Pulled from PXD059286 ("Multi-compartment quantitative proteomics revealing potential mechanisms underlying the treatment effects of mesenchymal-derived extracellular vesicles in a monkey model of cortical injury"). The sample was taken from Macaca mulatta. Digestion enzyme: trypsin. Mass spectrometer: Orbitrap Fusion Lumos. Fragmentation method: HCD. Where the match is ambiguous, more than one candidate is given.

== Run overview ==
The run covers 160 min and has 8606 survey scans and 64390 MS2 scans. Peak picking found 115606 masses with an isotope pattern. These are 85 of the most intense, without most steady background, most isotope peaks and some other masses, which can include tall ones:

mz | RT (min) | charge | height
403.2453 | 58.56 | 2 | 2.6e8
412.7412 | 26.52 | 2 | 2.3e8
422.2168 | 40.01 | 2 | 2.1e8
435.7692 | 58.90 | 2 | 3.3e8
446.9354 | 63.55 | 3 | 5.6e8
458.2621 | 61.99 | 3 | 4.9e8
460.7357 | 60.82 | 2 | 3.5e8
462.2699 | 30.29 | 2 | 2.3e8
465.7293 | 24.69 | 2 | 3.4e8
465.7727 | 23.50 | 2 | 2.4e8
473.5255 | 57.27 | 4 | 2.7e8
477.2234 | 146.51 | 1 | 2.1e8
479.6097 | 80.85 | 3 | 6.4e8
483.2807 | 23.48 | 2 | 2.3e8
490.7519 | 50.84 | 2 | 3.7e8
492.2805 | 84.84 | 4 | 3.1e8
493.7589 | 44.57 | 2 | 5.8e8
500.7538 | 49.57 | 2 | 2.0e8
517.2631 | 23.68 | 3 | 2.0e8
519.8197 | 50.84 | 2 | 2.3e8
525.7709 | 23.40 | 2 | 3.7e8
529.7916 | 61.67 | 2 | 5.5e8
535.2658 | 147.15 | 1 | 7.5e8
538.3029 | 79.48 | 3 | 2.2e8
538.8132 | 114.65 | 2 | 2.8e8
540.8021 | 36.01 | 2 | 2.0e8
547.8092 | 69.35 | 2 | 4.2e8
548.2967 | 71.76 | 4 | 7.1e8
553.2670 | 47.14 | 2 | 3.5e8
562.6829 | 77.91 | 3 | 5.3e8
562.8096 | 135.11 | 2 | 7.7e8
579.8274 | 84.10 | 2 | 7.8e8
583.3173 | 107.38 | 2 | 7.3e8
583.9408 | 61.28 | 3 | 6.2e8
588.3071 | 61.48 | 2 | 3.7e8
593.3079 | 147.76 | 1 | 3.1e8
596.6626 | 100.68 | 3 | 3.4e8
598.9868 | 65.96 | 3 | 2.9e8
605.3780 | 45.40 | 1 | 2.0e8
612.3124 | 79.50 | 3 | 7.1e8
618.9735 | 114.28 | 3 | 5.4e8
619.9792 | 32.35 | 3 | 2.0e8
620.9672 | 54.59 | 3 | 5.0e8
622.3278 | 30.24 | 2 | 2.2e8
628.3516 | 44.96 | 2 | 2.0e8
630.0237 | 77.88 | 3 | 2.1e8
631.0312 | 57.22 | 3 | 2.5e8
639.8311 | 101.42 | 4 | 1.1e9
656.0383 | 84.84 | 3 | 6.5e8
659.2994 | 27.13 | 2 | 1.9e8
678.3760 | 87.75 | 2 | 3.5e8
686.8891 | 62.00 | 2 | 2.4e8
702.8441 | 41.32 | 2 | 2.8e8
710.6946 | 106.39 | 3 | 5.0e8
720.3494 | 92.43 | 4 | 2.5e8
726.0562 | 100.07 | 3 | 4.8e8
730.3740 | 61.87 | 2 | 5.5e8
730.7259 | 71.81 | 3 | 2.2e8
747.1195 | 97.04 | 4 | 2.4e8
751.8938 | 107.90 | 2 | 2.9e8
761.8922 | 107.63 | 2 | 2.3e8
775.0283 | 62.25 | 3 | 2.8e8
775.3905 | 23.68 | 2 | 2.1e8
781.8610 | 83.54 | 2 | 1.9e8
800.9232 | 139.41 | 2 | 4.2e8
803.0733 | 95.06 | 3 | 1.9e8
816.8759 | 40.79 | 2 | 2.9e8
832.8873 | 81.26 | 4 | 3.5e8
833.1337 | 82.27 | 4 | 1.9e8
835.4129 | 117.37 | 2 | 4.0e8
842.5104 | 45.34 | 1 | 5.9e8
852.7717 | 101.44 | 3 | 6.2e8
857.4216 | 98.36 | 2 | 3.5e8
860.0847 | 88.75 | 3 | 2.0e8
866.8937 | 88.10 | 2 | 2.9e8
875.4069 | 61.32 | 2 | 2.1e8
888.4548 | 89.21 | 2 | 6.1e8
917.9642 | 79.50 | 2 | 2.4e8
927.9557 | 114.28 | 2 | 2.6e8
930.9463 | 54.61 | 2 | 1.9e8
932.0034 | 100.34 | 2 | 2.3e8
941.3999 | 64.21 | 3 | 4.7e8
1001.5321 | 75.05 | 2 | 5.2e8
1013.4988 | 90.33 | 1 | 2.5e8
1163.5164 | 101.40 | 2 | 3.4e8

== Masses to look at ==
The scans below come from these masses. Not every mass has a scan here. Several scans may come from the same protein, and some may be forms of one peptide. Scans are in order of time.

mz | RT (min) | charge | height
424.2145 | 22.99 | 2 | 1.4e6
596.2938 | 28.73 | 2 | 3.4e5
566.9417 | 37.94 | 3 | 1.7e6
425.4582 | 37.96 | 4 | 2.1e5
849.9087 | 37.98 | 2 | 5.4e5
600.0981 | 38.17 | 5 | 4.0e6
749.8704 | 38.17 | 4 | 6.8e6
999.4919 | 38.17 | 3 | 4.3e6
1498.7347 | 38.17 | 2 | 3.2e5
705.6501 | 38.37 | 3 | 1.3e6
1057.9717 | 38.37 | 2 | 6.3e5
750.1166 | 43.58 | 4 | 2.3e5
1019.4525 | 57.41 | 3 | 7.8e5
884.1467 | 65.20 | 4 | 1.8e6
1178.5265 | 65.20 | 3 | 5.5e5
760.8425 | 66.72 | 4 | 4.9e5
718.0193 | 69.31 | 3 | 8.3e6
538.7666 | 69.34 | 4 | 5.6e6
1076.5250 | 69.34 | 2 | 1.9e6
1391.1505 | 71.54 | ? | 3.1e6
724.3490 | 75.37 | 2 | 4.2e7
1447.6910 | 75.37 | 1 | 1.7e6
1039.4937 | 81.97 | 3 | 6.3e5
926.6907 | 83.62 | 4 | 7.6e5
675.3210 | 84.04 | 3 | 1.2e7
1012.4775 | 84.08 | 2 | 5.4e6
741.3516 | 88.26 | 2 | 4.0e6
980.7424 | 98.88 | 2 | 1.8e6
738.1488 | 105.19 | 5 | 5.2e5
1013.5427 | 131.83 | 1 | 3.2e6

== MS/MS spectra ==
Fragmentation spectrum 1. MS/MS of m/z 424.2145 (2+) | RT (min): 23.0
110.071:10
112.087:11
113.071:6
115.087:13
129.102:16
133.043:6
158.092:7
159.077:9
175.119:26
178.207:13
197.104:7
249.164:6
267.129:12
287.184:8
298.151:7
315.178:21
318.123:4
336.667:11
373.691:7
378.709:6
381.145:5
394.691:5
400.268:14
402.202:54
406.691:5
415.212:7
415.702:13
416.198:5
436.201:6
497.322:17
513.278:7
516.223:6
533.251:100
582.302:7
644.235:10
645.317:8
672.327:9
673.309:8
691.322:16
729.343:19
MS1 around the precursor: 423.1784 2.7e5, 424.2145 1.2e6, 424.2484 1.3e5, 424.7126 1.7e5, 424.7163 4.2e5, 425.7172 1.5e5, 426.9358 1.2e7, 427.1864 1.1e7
Likeliest peptide: TGRPTC(cam)R
Match confidence: 0.99
Ion assignments:
110.071:10 = none
112.087:11 = immonium R-NH3
113.071:6 = none
115.087:13 = none
129.102:16 = none
133.043:6 = immonium C(cam)
158.092:7 = y1-NH3
159.077:9 = b2
175.119:26 = y1
178.207:13 = none
197.104:7 = none
249.164:6 = none
267.129:12 = y4++
287.184:8 = a3
298.151:7 = b3-NH3
315.178:21 = b3
318.123:4 = y2-NH3
336.667:11 = y5-NH3++
373.691:7 = y6++
378.709:6 = none
381.145:5 = none
394.691:5 = none
400.268:14 = none
402.202:54 = none
406.691:5 = none
415.212:7 = precursor-H2O++
415.702:13 = precursor-NH3++
416.198:5 = none
436.201:6 = y3
497.322:17 = none
513.278:7 = b5
516.223:6 = y4-NH3
533.251:100 = y4
582.302:7 = none
644.235:10 = none
645.317:8 = a6
672.327:9 = y5-NH3
673.309:8 = b6
691.322:16 = none
729.343:19 = y6-NH3

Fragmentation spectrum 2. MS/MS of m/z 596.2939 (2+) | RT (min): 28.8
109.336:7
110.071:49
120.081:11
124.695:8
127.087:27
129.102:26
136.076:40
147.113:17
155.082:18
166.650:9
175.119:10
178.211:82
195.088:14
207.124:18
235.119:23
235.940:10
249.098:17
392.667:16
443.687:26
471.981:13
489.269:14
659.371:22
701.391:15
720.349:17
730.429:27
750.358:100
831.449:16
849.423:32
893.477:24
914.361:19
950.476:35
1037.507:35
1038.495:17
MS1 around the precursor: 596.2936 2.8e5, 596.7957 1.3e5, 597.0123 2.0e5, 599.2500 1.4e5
Likeliest peptide: GPSTVTC(cam)INSR
Match confidence: 0.99
Ion assignments:
109.336:7 = none
110.071:49 = none
120.081:11 = none
124.695:8 = none
127.087:27 = a2
129.102:26 = none
136.076:40 = none
147.113:17 = none
155.082:18 = b2
166.650:9 = none
175.119:10 = y1
178.211:82 = none
195.088:14 = none
207.124:18 = none
235.119:23 = none
235.940:10 = none
249.098:17 = none
392.667:16 = none
443.687:26 = none
471.981:13 = none
489.269:14 = none
659.371:22 = none
701.391:15 = none
720.349:17 = none
730.429:27 = none
750.358:100 = y6
831.449:16 = none
849.423:32 = y7
893.477:24 = none
914.361:19 = none
950.476:35 = y8
1037.507:35 = y9
1038.495:17 = none

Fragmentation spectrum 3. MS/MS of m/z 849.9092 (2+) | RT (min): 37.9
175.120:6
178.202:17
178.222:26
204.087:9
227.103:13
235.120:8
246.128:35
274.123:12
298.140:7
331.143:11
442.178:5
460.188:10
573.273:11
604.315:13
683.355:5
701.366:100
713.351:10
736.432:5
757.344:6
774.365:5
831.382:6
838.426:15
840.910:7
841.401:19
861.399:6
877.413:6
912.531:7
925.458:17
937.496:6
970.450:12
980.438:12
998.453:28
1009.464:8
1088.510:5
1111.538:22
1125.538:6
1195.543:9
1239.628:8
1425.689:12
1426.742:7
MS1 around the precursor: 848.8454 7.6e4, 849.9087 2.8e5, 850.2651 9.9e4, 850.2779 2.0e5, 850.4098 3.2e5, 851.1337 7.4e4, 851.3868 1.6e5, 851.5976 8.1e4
Likeliest peptide: C(cam)LGEKWSHPPSC(cam)IK
Match confidence: 0.99
Ion assignments:
175.120:6 = none
178.202:17 = none
178.222:26 = none
204.087:9 = none
227.103:13 = none
235.120:8 = int. HP
246.128:35 = a2
274.123:12 = b2
298.140:7 = none
331.143:11 = b3
442.178:5 = b4-H2O
460.188:10 = b4
573.273:11 = none
604.315:13 = y5
683.355:5 = y6-H2O
701.366:100 = y6
713.351:10 = y12++
736.432:5 = none
757.344:6 = b6-NH3
774.365:5 = b6
831.382:6 = none
838.426:15 = y7
840.910:7 = precursor-H2O++
841.401:19 = precursor-NH3++
861.399:6 = b7
877.413:6 = none
912.531:7 = none
925.458:17 = y8
937.496:6 = none
970.450:12 = none
980.438:12 = b8-H2O
998.453:28 = b8
1009.464:8 = none
1088.510:5 = none
1111.538:22 = y9
1125.538:6 = none
1195.543:9 = none
1239.628:8 = y10
1425.689:12 = y12
1426.742:7 = none

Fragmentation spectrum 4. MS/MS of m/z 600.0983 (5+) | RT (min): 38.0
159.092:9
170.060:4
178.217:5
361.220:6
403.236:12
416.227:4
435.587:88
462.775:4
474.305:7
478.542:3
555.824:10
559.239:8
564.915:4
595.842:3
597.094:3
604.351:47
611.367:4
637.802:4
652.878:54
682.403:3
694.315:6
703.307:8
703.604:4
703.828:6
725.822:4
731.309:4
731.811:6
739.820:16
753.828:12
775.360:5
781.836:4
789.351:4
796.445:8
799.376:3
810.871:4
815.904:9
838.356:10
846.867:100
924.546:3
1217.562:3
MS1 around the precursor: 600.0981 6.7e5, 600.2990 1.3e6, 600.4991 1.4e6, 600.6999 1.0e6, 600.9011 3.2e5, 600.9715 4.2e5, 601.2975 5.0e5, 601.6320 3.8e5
Likeliest peptide: WTGRPTC(cam)RDTSC(cam)VDPPSVKNAHIVSR
Match confidence: 0.90
Ion assignments:
159.092:9 = immonium W
170.060:4 = none
178.217:5 = none
361.220:6 = y3
403.236:12 = y11+++
416.227:4 = none
435.587:88 = y12+++
462.775:4 = y8++
474.305:7 = y4
478.542:3 = none
555.824:10 = y10++
559.239:8 = none
564.915:4 = b14+++
595.842:3 = y11-NH3++
597.094:3 = none
604.351:47 = y11++
611.367:4 = y5
637.802:4 = none
652.878:54 = y12++
682.403:3 = y6
694.315:6 = none
703.307:8 = none
703.604:4 = none
703.828:6 = none
725.822:4 = none
731.309:4 = b12-NH3++
731.811:6 = b12-NH3++ isotope
739.820:16 = b12++
753.828:12 = none
775.360:5 = none
781.836:4 = none
789.351:4 = b13++
796.445:8 = y7
799.376:3 = none
810.871:4 = none
815.904:9 = none
838.356:10 = b14-NH3++
846.867:100 = b14++
924.546:3 = y8
1217.562:3 = none

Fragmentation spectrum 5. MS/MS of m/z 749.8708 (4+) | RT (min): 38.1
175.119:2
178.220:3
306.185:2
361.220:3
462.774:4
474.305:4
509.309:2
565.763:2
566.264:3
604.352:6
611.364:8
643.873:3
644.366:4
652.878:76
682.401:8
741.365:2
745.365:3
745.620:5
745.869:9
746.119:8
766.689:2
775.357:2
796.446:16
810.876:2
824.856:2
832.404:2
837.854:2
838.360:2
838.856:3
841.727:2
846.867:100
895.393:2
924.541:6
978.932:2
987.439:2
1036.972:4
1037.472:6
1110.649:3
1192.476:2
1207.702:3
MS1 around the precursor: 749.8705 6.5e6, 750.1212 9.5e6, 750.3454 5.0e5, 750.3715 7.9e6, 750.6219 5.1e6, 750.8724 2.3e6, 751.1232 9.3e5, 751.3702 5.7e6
The same neutral mass as scan 4, at another charge and at about the same time. Shared peaks include that scan's y4, y5, y6, y7, y8, y8++, y11++ and y12++.
Likeliest peptide: WTGRPTC(cam)RDTSC(cam)VDPPSVKNAHIVSR
Match confidence: 0.90
Ion assignments:
175.119:2 = y1
178.220:3 = none
306.185:2 = y5++
361.220:3 = y3
462.774:4 = y8++
474.305:4 = y4
509.309:2 = int. PPSVK
565.763:2 = b9++
566.264:3 = b9++ isotope
604.352:6 = y11++
611.364:8 = y5
643.873:3 = y12-H2O++
644.366:4 = y12-NH3++
652.878:76 = y12++
682.401:8 = y6
741.365:2 = none
745.365:3 = precursor-H2O++++
745.620:5 = precursor-NH3++++
745.869:9 = precursor-NH3++++ isotope
746.119:8 = precursor-NH3++++ 2nd isotope
766.689:2 = none
775.357:2 = none
796.446:16 = y7
810.876:2 = none
824.856:2 = none
832.404:2 = none
837.854:2 = b14-H2O++
838.360:2 = b14-NH3++
838.856:3 = b14-NH3++ isotope
841.727:2 = b22+++
846.867:100 = b14++
895.393:2 = b15++
924.541:6 = y8
978.932:2 = none
987.439:2 = b17++
1036.972:4 = b18++
1037.472:6 = b18++ isotope
1110.649:3 = y10
1192.476:2 = none
1207.702:3 = y11

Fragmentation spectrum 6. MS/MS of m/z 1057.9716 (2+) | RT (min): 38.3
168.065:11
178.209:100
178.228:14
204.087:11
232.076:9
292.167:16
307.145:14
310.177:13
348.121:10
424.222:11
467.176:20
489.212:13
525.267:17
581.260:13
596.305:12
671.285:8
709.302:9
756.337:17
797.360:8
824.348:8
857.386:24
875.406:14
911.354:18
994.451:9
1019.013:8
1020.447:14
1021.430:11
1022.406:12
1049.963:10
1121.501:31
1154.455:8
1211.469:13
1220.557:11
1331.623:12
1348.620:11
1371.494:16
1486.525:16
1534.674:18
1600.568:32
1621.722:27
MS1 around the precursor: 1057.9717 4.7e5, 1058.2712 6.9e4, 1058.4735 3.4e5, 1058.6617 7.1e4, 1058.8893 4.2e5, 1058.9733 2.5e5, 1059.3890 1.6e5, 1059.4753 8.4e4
Likeliest peptide: DSYKSGEQVTYTC(cam)ATNYK
Match confidence: 0.99
Ion assignments:
168.065:11 = none
178.209:100 = none
178.228:14 = none
204.087:11 = none
232.076:9 = none
292.167:16 = y2-H2O
307.145:14 = none
310.177:13 = y2
348.121:10 = b3-H2O
424.222:11 = y3
467.176:20 = none
489.212:13 = b9-NH3++
525.267:17 = y4
581.260:13 = b5
596.305:12 = y5
671.285:8 = none
709.302:9 = none
756.337:17 = y6
797.360:8 = none
824.348:8 = none
857.386:24 = y7
875.406:14 = y15++
911.354:18 = none
994.451:9 = b9
1019.013:8 = none
1020.447:14 = y8
1021.430:11 = none
1022.406:12 = none
1049.963:10 = none
1121.501:31 = y9
1154.455:8 = none
1211.469:13 = none
1220.557:11 = y10
1331.623:12 = none
1348.620:11 = y11
1371.494:16 = none
1486.525:16 = none
1534.674:18 = y13
1600.568:32 = none
1621.722:27 = y14
Further peaks fit a co-eluting peptide: AC(cam)DGINDC(cam)GDQSDELC(cam)C(cam)K (2+, m/z 1058.89): b2 232.076, y2 307.145, y3 467.176, y5 709.302, y9 1154.455, y10 1211.469, y11 1371.494, y12 1486.525, y13 1600.568

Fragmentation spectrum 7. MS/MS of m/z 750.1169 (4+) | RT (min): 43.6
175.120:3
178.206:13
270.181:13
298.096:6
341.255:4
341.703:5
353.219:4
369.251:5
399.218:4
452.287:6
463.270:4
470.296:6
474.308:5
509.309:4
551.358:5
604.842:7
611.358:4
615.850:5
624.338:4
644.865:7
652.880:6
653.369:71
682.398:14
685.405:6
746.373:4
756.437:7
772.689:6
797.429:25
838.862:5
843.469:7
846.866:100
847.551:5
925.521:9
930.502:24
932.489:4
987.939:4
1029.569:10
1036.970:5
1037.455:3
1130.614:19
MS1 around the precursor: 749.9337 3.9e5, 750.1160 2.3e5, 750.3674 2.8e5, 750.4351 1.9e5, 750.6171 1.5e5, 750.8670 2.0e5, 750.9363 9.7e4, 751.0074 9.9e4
Relative to scan 4, this peptide measures about 0.98 Da heavier. The peaks in common include that scan's b14++, y4, y5 and y6. Shifted by that mass, divided by the ion's charge: scan 4's y7 to 797.429, y8 to 925.521, y8++ to 463.270, y11++ to 604.842, y12++ to 653.369.
Likeliest peptide: WTGRPTC(cam)RDTSC(cam)VDPPSVKN(deam)AHIVSR
Match confidence: 0.90
Ion assignments:
175.120:3 = y1
178.206:13 = none
270.181:13 = none
298.096:6 = none
341.255:4 = none
341.703:5 = y6++
353.219:4 = none
369.251:5 = none
399.218:4 = y7++
452.287:6 = none
463.270:4 = y8++
470.296:6 = none
474.308:5 = y4
509.309:4 = int. PPSVK
551.358:5 = none
604.842:7 = y11++
611.358:4 = y5
615.850:5 = none
624.338:4 = int. PPSVKN(deam)
644.865:7 = none
652.880:6 = none
653.369:71 = y12++
682.398:14 = y6
685.405:6 = none
746.373:4 = none
756.437:7 = none
772.689:6 = b20+++
797.429:25 = y7
838.862:5 = none
843.469:7 = none
846.866:100 = b14++
847.551:5 = none
925.521:9 = y8
930.502:24 = none
932.489:4 = none
987.939:4 = none
1029.569:10 = none
1036.970:5 = b18++
1037.455:3 = none
1130.614:19 = none

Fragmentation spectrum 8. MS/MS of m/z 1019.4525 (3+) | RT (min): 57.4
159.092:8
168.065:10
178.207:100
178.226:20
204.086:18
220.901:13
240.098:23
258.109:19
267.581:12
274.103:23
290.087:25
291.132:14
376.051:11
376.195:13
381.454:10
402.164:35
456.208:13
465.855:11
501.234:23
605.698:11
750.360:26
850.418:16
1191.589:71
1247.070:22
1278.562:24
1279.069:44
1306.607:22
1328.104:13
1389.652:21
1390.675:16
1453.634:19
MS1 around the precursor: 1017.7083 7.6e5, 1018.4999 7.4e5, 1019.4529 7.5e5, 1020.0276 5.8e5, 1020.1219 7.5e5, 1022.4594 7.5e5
Likeliest peptide: SGEQVTYTC(cam)ATNYKM(ox)DGPSTVTC(cam)INSR
Match confidence: 0.90
Ion assignments:
159.092:8 = none
168.065:10 = none
178.207:100 = none
178.226:20 = none
204.086:18 = none
220.901:13 = none
240.098:23 = none
258.109:19 = none
267.581:12 = none
274.103:23 = b3
290.087:25 = none
291.132:14 = none
376.051:11 = none
376.195:13 = y3
381.454:10 = none
402.164:35 = b4
456.208:13 = none
465.855:11 = none
501.234:23 = b5
605.698:11 = none
750.360:26 = y6
850.418:16 = none
1191.589:71 = y11
1247.070:22 = none
1278.562:24 = y22++
1279.069:44 = y22++ isotope
1306.607:22 = y12
1328.104:13 = y23++
1389.652:21 = y13-CH4SO
1390.675:16 = none
1453.634:19 = y13

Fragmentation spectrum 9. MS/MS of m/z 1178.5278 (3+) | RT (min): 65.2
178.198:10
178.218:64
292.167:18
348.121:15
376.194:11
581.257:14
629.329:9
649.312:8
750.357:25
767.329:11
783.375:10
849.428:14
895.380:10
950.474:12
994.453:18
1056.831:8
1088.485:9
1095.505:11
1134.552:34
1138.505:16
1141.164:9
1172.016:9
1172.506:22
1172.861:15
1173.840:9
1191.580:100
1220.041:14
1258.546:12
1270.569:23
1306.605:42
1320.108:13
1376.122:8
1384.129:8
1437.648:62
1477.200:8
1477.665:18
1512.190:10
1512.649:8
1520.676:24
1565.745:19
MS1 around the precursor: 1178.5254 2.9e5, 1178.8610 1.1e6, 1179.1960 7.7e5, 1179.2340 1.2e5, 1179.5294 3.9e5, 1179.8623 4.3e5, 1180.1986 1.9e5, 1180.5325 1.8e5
Against scan 2, the neutral mass is about 2341.99 Da heavier. Shared peaks include scan 2's y6, y7 and y8.
Likeliest peptide: DSYKSGEQVTYTC(cam)ATNYKMDGPSTVTC(cam)INSR
Match confidence: 0.99
Ion assignments:
178.198:10 = none
178.218:64 = none
292.167:18 = int. YK
348.121:15 = b3-H2O
376.194:11 = y3
581.257:14 = b5
629.329:9 = none
649.312:8 = y5
750.357:25 = y6
767.329:11 = b7
783.375:10 = y14++
849.428:14 = y7
895.380:10 = b8
950.474:12 = y8
994.453:18 = b9
1056.831:8 = none
1088.485:9 = none
1095.505:11 = b10
1134.552:34 = y10
1138.505:16 = y20++
1141.164:9 = none
1172.016:9 = none
1172.506:22 = none
1172.861:15 = precursor-NH3+++
1173.840:9 = none
1191.580:100 = y11
1220.041:14 = y21++
1258.546:12 = none
1270.569:23 = y22++
1306.605:42 = y12
1320.108:13 = y23++
1376.122:8 = none
1384.129:8 = y24++
1437.648:62 = y13
1477.200:8 = none
1477.665:18 = none
1512.190:10 = none
1512.649:8 = none
1520.676:24 = y27++
1565.745:19 = y14

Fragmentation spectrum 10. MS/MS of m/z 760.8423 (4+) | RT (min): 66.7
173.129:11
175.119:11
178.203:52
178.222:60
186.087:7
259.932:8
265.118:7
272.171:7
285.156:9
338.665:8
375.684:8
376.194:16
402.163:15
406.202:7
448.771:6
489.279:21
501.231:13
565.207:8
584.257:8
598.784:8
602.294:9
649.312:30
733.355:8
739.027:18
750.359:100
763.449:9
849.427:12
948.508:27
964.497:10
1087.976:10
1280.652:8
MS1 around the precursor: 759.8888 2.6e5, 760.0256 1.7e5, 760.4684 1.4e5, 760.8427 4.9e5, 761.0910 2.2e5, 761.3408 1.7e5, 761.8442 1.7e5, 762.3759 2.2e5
Against scan 8, this peptide measures about 16.00 Da lighter. The peaks in common include scan 8's b4, b5, y3 and y6.
Likeliest peptide: SGEQVTYTC(cam)ATNYKMDGPSTVTC(cam)INSR
Match confidence: 0.90
Ion assignments:
173.129:11 = none
175.119:11 = y1
178.203:52 = none
178.222:60 = none
186.087:7 = none
259.932:8 = none
265.118:7 = int. TY
272.171:7 = none
285.156:9 = none
338.665:8 = none
375.684:8 = y6++
376.194:16 = y3
402.163:15 = b4
406.202:7 = none
448.771:6 = none
489.279:21 = y4
501.231:13 = b5
565.207:8 = none
584.257:8 = none
598.784:8 = none
602.294:9 = none
649.312:30 = y5
733.355:8 = none
739.027:18 = none
750.359:100 = y6
763.449:9 = none
849.427:12 = y7
948.508:27 = none
964.497:10 = none
1087.976:10 = none
1280.652:8 = none

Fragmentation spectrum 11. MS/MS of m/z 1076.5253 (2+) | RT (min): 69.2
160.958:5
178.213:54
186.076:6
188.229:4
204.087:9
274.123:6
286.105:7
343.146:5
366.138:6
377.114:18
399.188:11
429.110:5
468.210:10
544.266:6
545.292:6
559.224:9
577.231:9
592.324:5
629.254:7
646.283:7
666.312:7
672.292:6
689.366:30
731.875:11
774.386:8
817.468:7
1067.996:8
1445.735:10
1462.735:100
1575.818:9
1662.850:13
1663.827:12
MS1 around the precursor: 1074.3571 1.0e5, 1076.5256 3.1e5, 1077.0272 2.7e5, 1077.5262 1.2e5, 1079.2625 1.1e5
Likeliest peptide: TDC(cam)LSLPSFENAKPMGEKK
Match confidence: 0.90
Ion assignments:
160.958:5 = none
178.213:54 = none
186.076:6 = none
188.229:4 = none
204.087:9 = none
274.123:6 = int. C(cam)L
286.105:7 = none
343.146:5 = none
366.138:6 = none
377.114:18 = b3
399.188:11 = none
429.110:5 = none
468.210:10 = none
544.266:6 = none
545.292:6 = none
559.224:9 = b5-H2O
577.231:9 = b5
592.324:5 = y5
629.254:7 = none
646.283:7 = int. PSFENA
666.312:7 = none
672.292:6 = b6-H2O
689.366:30 = y6
731.875:11 = y13++
774.386:8 = none
817.468:7 = y7
1067.996:8 = precursor-NH3++
1445.735:10 = y13-NH3
1462.735:100 = y13
1575.818:9 = y14
1662.850:13 = y15
1663.827:12 = none

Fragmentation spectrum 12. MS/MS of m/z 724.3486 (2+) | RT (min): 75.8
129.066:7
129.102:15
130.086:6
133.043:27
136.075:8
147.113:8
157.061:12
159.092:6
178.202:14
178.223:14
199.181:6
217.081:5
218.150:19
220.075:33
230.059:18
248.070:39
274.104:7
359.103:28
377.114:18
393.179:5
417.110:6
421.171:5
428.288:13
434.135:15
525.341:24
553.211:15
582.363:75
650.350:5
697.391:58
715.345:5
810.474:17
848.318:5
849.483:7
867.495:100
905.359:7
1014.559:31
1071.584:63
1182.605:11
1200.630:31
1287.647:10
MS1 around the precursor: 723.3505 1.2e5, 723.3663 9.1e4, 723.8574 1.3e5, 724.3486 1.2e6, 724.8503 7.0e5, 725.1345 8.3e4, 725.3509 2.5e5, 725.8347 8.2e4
Likeliest peptide: C(cam)SEGFGIDGPPIAK
Match confidence: 0.99
Ion assignments:
129.066:7 = none
129.102:15 = y1-H2O
130.086:6 = y1-NH3
133.043:27 = a1
136.075:8 = none
147.113:8 = y1
157.061:12 = none
159.092:6 = none
178.202:14 = none
178.223:14 = none
199.181:6 = none
217.081:5 = int. SE
218.150:19 = y2
220.075:33 = a2
230.059:18 = b2-H2O
248.070:39 = b2
274.104:7 = int. SEG
359.103:28 = b3-H2O
377.114:18 = b3
393.179:5 = none
417.110:6 = none
421.171:5 = int. SEGF
428.288:13 = y4
434.135:15 = b4
525.341:24 = y5
553.211:15 = none
582.363:75 = y6
650.350:5 = none
697.391:58 = y7
715.345:5 = precursor-H2O++
810.474:17 = y8
848.318:5 = b8-H2O
849.483:7 = y9-H2O
867.495:100 = y9
905.359:7 = none
1014.559:31 = y10
1071.584:63 = y11
1182.605:11 = none
1200.630:31 = y12
1287.647:10 = none

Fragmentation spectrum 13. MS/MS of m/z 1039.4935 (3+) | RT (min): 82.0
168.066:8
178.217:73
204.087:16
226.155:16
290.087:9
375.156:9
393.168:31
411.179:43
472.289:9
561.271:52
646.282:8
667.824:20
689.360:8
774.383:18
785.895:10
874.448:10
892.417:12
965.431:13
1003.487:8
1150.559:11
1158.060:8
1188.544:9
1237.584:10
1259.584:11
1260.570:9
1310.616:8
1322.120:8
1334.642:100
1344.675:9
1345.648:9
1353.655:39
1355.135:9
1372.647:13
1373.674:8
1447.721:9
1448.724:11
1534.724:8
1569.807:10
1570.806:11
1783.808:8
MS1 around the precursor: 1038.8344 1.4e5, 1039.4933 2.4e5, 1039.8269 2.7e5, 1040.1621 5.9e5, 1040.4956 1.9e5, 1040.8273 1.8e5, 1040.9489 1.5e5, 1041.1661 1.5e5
Likeliest peptide: WSHPPSC(cam)IKTDC(cam)LSLPSFENAKPMGEK
Match confidence: 0.90
Ion assignments:
168.066:8 = none
178.217:73 = none
204.087:16 = none
226.155:16 = int. KP
290.087:9 = none
375.156:9 = none
393.168:31 = b3-H2O
411.179:43 = b3
472.289:9 = none
561.271:52 = y5
646.282:8 = int. PSFENA
667.824:20 = y12++
689.360:8 = y6
774.383:18 = none
785.895:10 = none
874.448:10 = y8
892.417:12 = none
965.431:13 = b8
1003.487:8 = y9
1150.559:11 = y10
1158.060:8 = none
1188.544:9 = none
1237.584:10 = y11
1259.584:11 = none
1260.570:9 = none
1310.616:8 = none
1322.120:8 = none
1334.642:100 = y12
1344.675:9 = none
1345.648:9 = none
1353.655:39 = y24++
1355.135:9 = none
1372.647:13 = none
1373.674:8 = none
1447.721:9 = y13
1448.724:11 = y13 isotope
1534.724:8 = none
1569.807:10 = none
1570.806:11 = none
1783.808:8 = none

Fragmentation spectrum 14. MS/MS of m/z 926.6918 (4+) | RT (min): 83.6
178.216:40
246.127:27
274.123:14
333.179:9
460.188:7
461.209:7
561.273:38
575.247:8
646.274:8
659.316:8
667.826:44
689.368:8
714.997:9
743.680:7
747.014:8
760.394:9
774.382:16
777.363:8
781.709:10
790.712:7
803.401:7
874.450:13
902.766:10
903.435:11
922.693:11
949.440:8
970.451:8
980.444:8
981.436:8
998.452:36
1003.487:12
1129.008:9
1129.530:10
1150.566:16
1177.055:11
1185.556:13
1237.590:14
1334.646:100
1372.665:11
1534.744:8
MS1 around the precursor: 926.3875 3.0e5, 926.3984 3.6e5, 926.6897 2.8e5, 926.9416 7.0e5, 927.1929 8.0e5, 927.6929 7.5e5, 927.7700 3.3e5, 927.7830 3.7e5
Against scan 13, this peptide measures about 587.28 Da heavier. Shared peaks include that scan's y5, y6, y8, y9, y10, y11, y12 and y12++. Moved by the same mass: scan 13's b3 to 998.452 (b8 here).
Likeliest peptide: C(cam)LGEKWSHPPSC(cam)IKTDC(cam)LSLPSFENAKPMGEK
Match confidence: 0.90
Ion assignments:
178.216:40 = none
246.127:27 = a2
274.123:14 = b2
333.179:9 = y3
460.188:7 = b4
461.209:7 = none
561.273:38 = y5
575.247:8 = int. PSFEN
646.274:8 = none
659.316:8 = y12-NH3++
667.826:44 = y12++
689.368:8 = y6
714.997:9 = none
743.680:7 = none
747.014:8 = none
760.394:9 = y7
774.382:16 = none
777.363:8 = none
781.709:10 = none
790.712:7 = b20+++
803.401:7 = none
874.450:13 = y8
902.766:10 = y24+++
903.435:11 = none
922.693:11 = none
949.440:8 = none
970.451:8 = none
980.444:8 = b8-H2O
981.436:8 = b8-NH3
998.452:36 = b8
1003.487:12 = y9
1129.008:9 = b19++
1129.530:10 = none
1150.566:16 = y10
1177.055:11 = b20-NH3++
1185.556:13 = b20++
1237.590:14 = y11
1334.646:100 = y12
1372.665:11 = none
1534.744:8 = y14

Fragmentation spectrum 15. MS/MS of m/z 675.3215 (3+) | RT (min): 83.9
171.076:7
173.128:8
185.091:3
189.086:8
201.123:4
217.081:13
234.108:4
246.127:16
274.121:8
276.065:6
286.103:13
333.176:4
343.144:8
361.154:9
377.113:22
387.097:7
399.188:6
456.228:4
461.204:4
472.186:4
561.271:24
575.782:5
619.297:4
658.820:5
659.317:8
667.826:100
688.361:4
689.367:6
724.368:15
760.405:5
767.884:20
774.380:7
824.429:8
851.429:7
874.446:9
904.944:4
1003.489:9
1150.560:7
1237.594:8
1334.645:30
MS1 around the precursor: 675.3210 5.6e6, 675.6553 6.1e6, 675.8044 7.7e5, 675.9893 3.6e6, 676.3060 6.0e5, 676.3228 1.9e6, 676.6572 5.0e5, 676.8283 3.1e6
Relative to scan 11, the neutral mass is about 128.09 Da lighter. Recurring here: scan 11's b3. Shifted by that mass, divided by the ion's charge: that scan's y6 to 561.271 (y5 here), y7 to 689.367 (y6 here), y13 to 1334.645 (y12 here), y13++ to 667.826 (y12++ here).
Likeliest peptide: TDC(cam)LSLPSFENAKPMGEK
Match confidence: 0.99
Ion assignments:
171.076:7 = none
173.128:8 = int. LS-CO
185.091:3 = int. PS
189.086:8 = a2
201.123:4 = int. LS
217.081:13 = b2
234.108:4 = none
246.127:16 = int. C(cam)L-CO
274.121:8 = int. C(cam)L
276.065:6 = int. DC(cam)
286.103:13 = none
333.176:4 = y3
343.144:8 = int. C(cam)LS-H2O
361.154:9 = int. C(cam)LS
377.113:22 = b3
387.097:7 = none
399.188:6 = none
456.228:4 = none
461.204:4 = int. PSFE
472.186:4 = b4-H2O
561.271:24 = y5
575.782:5 = y10++
619.297:4 = y11++
658.820:5 = y12-H2O++
659.317:8 = y12-NH3++
667.826:100 = y12++
688.361:4 = none
689.367:6 = y6
724.368:15 = y13++
760.405:5 = y7
767.884:20 = y14++
774.380:7 = none
824.429:8 = y15++
851.429:7 = none
874.446:9 = y8
904.944:4 = none
1003.489:9 = y9
1150.560:7 = y10
1237.594:8 = y11
1334.645:30 = y12

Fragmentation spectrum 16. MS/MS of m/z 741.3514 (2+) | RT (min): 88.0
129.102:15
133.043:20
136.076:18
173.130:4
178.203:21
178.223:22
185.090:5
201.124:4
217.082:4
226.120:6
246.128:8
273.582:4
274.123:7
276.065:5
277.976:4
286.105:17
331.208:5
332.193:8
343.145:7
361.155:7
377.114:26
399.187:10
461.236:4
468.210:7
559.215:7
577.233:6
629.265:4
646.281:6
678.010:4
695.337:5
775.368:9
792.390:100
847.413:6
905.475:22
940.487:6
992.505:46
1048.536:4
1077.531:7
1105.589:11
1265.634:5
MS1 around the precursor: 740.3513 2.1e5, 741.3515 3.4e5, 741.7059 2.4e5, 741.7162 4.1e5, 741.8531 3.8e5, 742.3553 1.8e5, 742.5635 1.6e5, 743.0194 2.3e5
Compared with scan 15, this peptide measures about 542.25 Da lighter. The peaks in common include that scan's b2 and b3. Shifted by that mass: that scan's y8 to 332.193 (y3 here), y9 to 461.236 (y4 here), y11 to 695.337 (y6 here), y12 to 792.390 (y7 here).
Likeliest peptide: TDC(cam)LSLPSFENAK
Match confidence: 0.99
Ion assignments:
129.102:15 = y1-H2O
133.043:20 = immonium C(cam)
136.076:18 = none
173.130:4 = none
178.203:21 = none
178.223:22 = none
185.090:5 = int. PS
201.124:4 = y2-NH3
217.082:4 = b2
226.120:6 = none
246.128:8 = int. C(cam)L-CO
273.582:4 = none
274.123:7 = int. C(cam)L
276.065:5 = int. DC(cam)
277.976:4 = none
286.105:17 = none
331.208:5 = none
332.193:8 = y3
343.145:7 = int. C(cam)LS-H2O
361.155:7 = int. C(cam)LS
377.114:26 = b3
399.187:10 = none
461.236:4 = y4
468.210:7 = none
559.215:7 = b5-H2O
577.233:6 = b5
629.265:4 = none
646.281:6 = int. PSFENA
678.010:4 = none
695.337:5 = y6
775.368:9 = y7-NH3
792.390:100 = y7
847.413:6 = none
905.475:22 = y8
940.487:6 = none
992.505:46 = y9
1048.536:4 = none
1077.531:7 = none
1105.589:11 = y10
1265.634:5 = none

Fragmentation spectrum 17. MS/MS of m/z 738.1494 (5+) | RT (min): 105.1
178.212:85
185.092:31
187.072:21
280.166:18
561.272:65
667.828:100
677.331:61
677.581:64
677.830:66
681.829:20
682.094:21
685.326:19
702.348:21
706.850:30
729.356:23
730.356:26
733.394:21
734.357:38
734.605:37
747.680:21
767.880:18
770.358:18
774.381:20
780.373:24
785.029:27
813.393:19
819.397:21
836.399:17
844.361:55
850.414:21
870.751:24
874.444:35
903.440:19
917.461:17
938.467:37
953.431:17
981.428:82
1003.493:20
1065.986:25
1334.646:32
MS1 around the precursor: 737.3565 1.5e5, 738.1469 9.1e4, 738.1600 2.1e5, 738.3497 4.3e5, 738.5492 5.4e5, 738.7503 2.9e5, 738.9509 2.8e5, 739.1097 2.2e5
Likeliest peptide: C(pyrocam)LGEKWSHPPSC(cam)IKTDC(cam)LSLPSFENAKPMGEK
Match confidence: 0.35
Ion assignments:
178.212:85 = none
185.092:31 = none
187.072:21 = none
280.166:18 = none
561.272:65 = y5
667.828:100 = y12++
677.331:61 = none
677.581:64 = none
677.830:66 = none
681.829:20 = none
682.094:21 = none
685.326:19 = none
702.348:21 = none
706.850:30 = none
729.356:23 = none
730.356:26 = none
733.394:21 = none
734.357:38 = none
734.605:37 = none
747.680:21 = none
767.880:18 = y14++
770.358:18 = none
774.381:20 = none
780.373:24 = none
785.029:27 = b20+++
813.393:19 = none
819.397:21 = none
836.399:17 = none
844.361:55 = b7
850.414:21 = none
870.751:24 = none
874.444:35 = y8
903.440:19 = none
917.461:17 = none
938.467:37 = none
953.431:17 = y17-NH3++
981.428:82 = b8
1003.493:20 = y9
1065.986:25 = none
1334.646:32 = y12

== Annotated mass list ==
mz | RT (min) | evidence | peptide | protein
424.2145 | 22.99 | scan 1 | TGRPTC(cam)R | CFH
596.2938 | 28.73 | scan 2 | GPSTVTC(cam)INSR | CFH
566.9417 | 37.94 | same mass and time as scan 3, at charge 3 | C(cam)LGEKWSHPPSC(cam)IK | CFH
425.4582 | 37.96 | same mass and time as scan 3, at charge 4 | C(cam)LGEKWSHPPSC(cam)IK | CFH
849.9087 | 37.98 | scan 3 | C(cam)LGEKWSHPPSC(cam)IK | CFH
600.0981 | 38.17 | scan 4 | WTGRPTC(cam)RDTSC(cam)VDPPSVKNAHIVSR | CFH
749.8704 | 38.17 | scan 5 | WTGRPTC(cam)RDTSC(cam)VDPPSVKNAHIVSR | CFH
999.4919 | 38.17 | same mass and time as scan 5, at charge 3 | WTGRPTC(cam)RDTSC(cam)VDPPSVKNAHIVSR | CFH
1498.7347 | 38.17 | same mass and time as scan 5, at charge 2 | WTGRPTC(cam)RDTSC(cam)VDPPSVKNAHIVSR | CFH
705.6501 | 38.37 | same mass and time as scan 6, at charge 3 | DSYKSGEQVTYTC(cam)ATNYK | CFH
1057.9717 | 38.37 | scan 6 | DSYKSGEQVTYTC(cam)ATNYK | CFH
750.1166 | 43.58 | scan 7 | WTGRPTC(cam)RDTSC(cam)VDPPSVKN(deam)AHIVSR | CFH
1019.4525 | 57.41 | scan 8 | SGEQVTYTC(cam)ATNYKM(ox)DGPSTVTC(cam)INSR | CFH
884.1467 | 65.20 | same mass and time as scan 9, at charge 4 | DSYKSGEQVTYTC(cam)ATNYKMDGPSTVTC(cam)INSR | CFH
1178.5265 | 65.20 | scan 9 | DSYKSGEQVTYTC(cam)ATNYKMDGPSTVTC(cam)INSR | CFH
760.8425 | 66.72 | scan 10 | SGEQVTYTC(cam)ATNYKMDGPSTVTC(cam)INSR | CFH
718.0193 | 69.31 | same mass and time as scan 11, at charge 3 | TDC(cam)LSLPSFENAKPMGEKK | CFH
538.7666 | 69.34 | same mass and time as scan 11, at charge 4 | TDC(cam)LSLPSFENAKPMGEKK | CFH
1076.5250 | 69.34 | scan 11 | TDC(cam)LSLPSFENAKPMGEKK | CFH
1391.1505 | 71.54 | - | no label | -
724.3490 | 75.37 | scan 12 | C(cam)SEGFGIDGPPIAK | CFH
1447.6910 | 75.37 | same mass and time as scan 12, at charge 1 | C(cam)SEGFGIDGPPIAK | CFH
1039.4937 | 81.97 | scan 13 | WSHPPSC(cam)IKTDC(cam)LSLPSFENAKPMGEK | CFH
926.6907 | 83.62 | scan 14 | C(cam)LGEKWSHPPSC(cam)IKTDC(cam)LSLPSFENAKPMGEK | CFH
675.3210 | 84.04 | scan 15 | TDC(cam)LSLPSFENAKPMGEK | CFH
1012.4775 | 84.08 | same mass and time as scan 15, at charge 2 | TDC(cam)LSLPSFENAKPMGEK | CFH
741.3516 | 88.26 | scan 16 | TDC(cam)LSLPSFENAK | CFH
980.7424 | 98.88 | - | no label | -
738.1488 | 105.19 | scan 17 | C(pyrocam)LGEKWSHPPSC(cam)IKTDC(cam)LSLPSFENAKPMGEK (only a guess) | CFH, if the peptide is right
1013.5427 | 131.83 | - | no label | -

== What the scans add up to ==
- Scans 1, 2, 3, 4, 5, 6, 7, 8, 9, 10, 11, 12, 13, 14, 15 and 16: 13 peptides of Complement factor H (CFH, H9H3P6). These scans cover residues 959-1062 of its 1235 residues. Scan 17 may belong here too.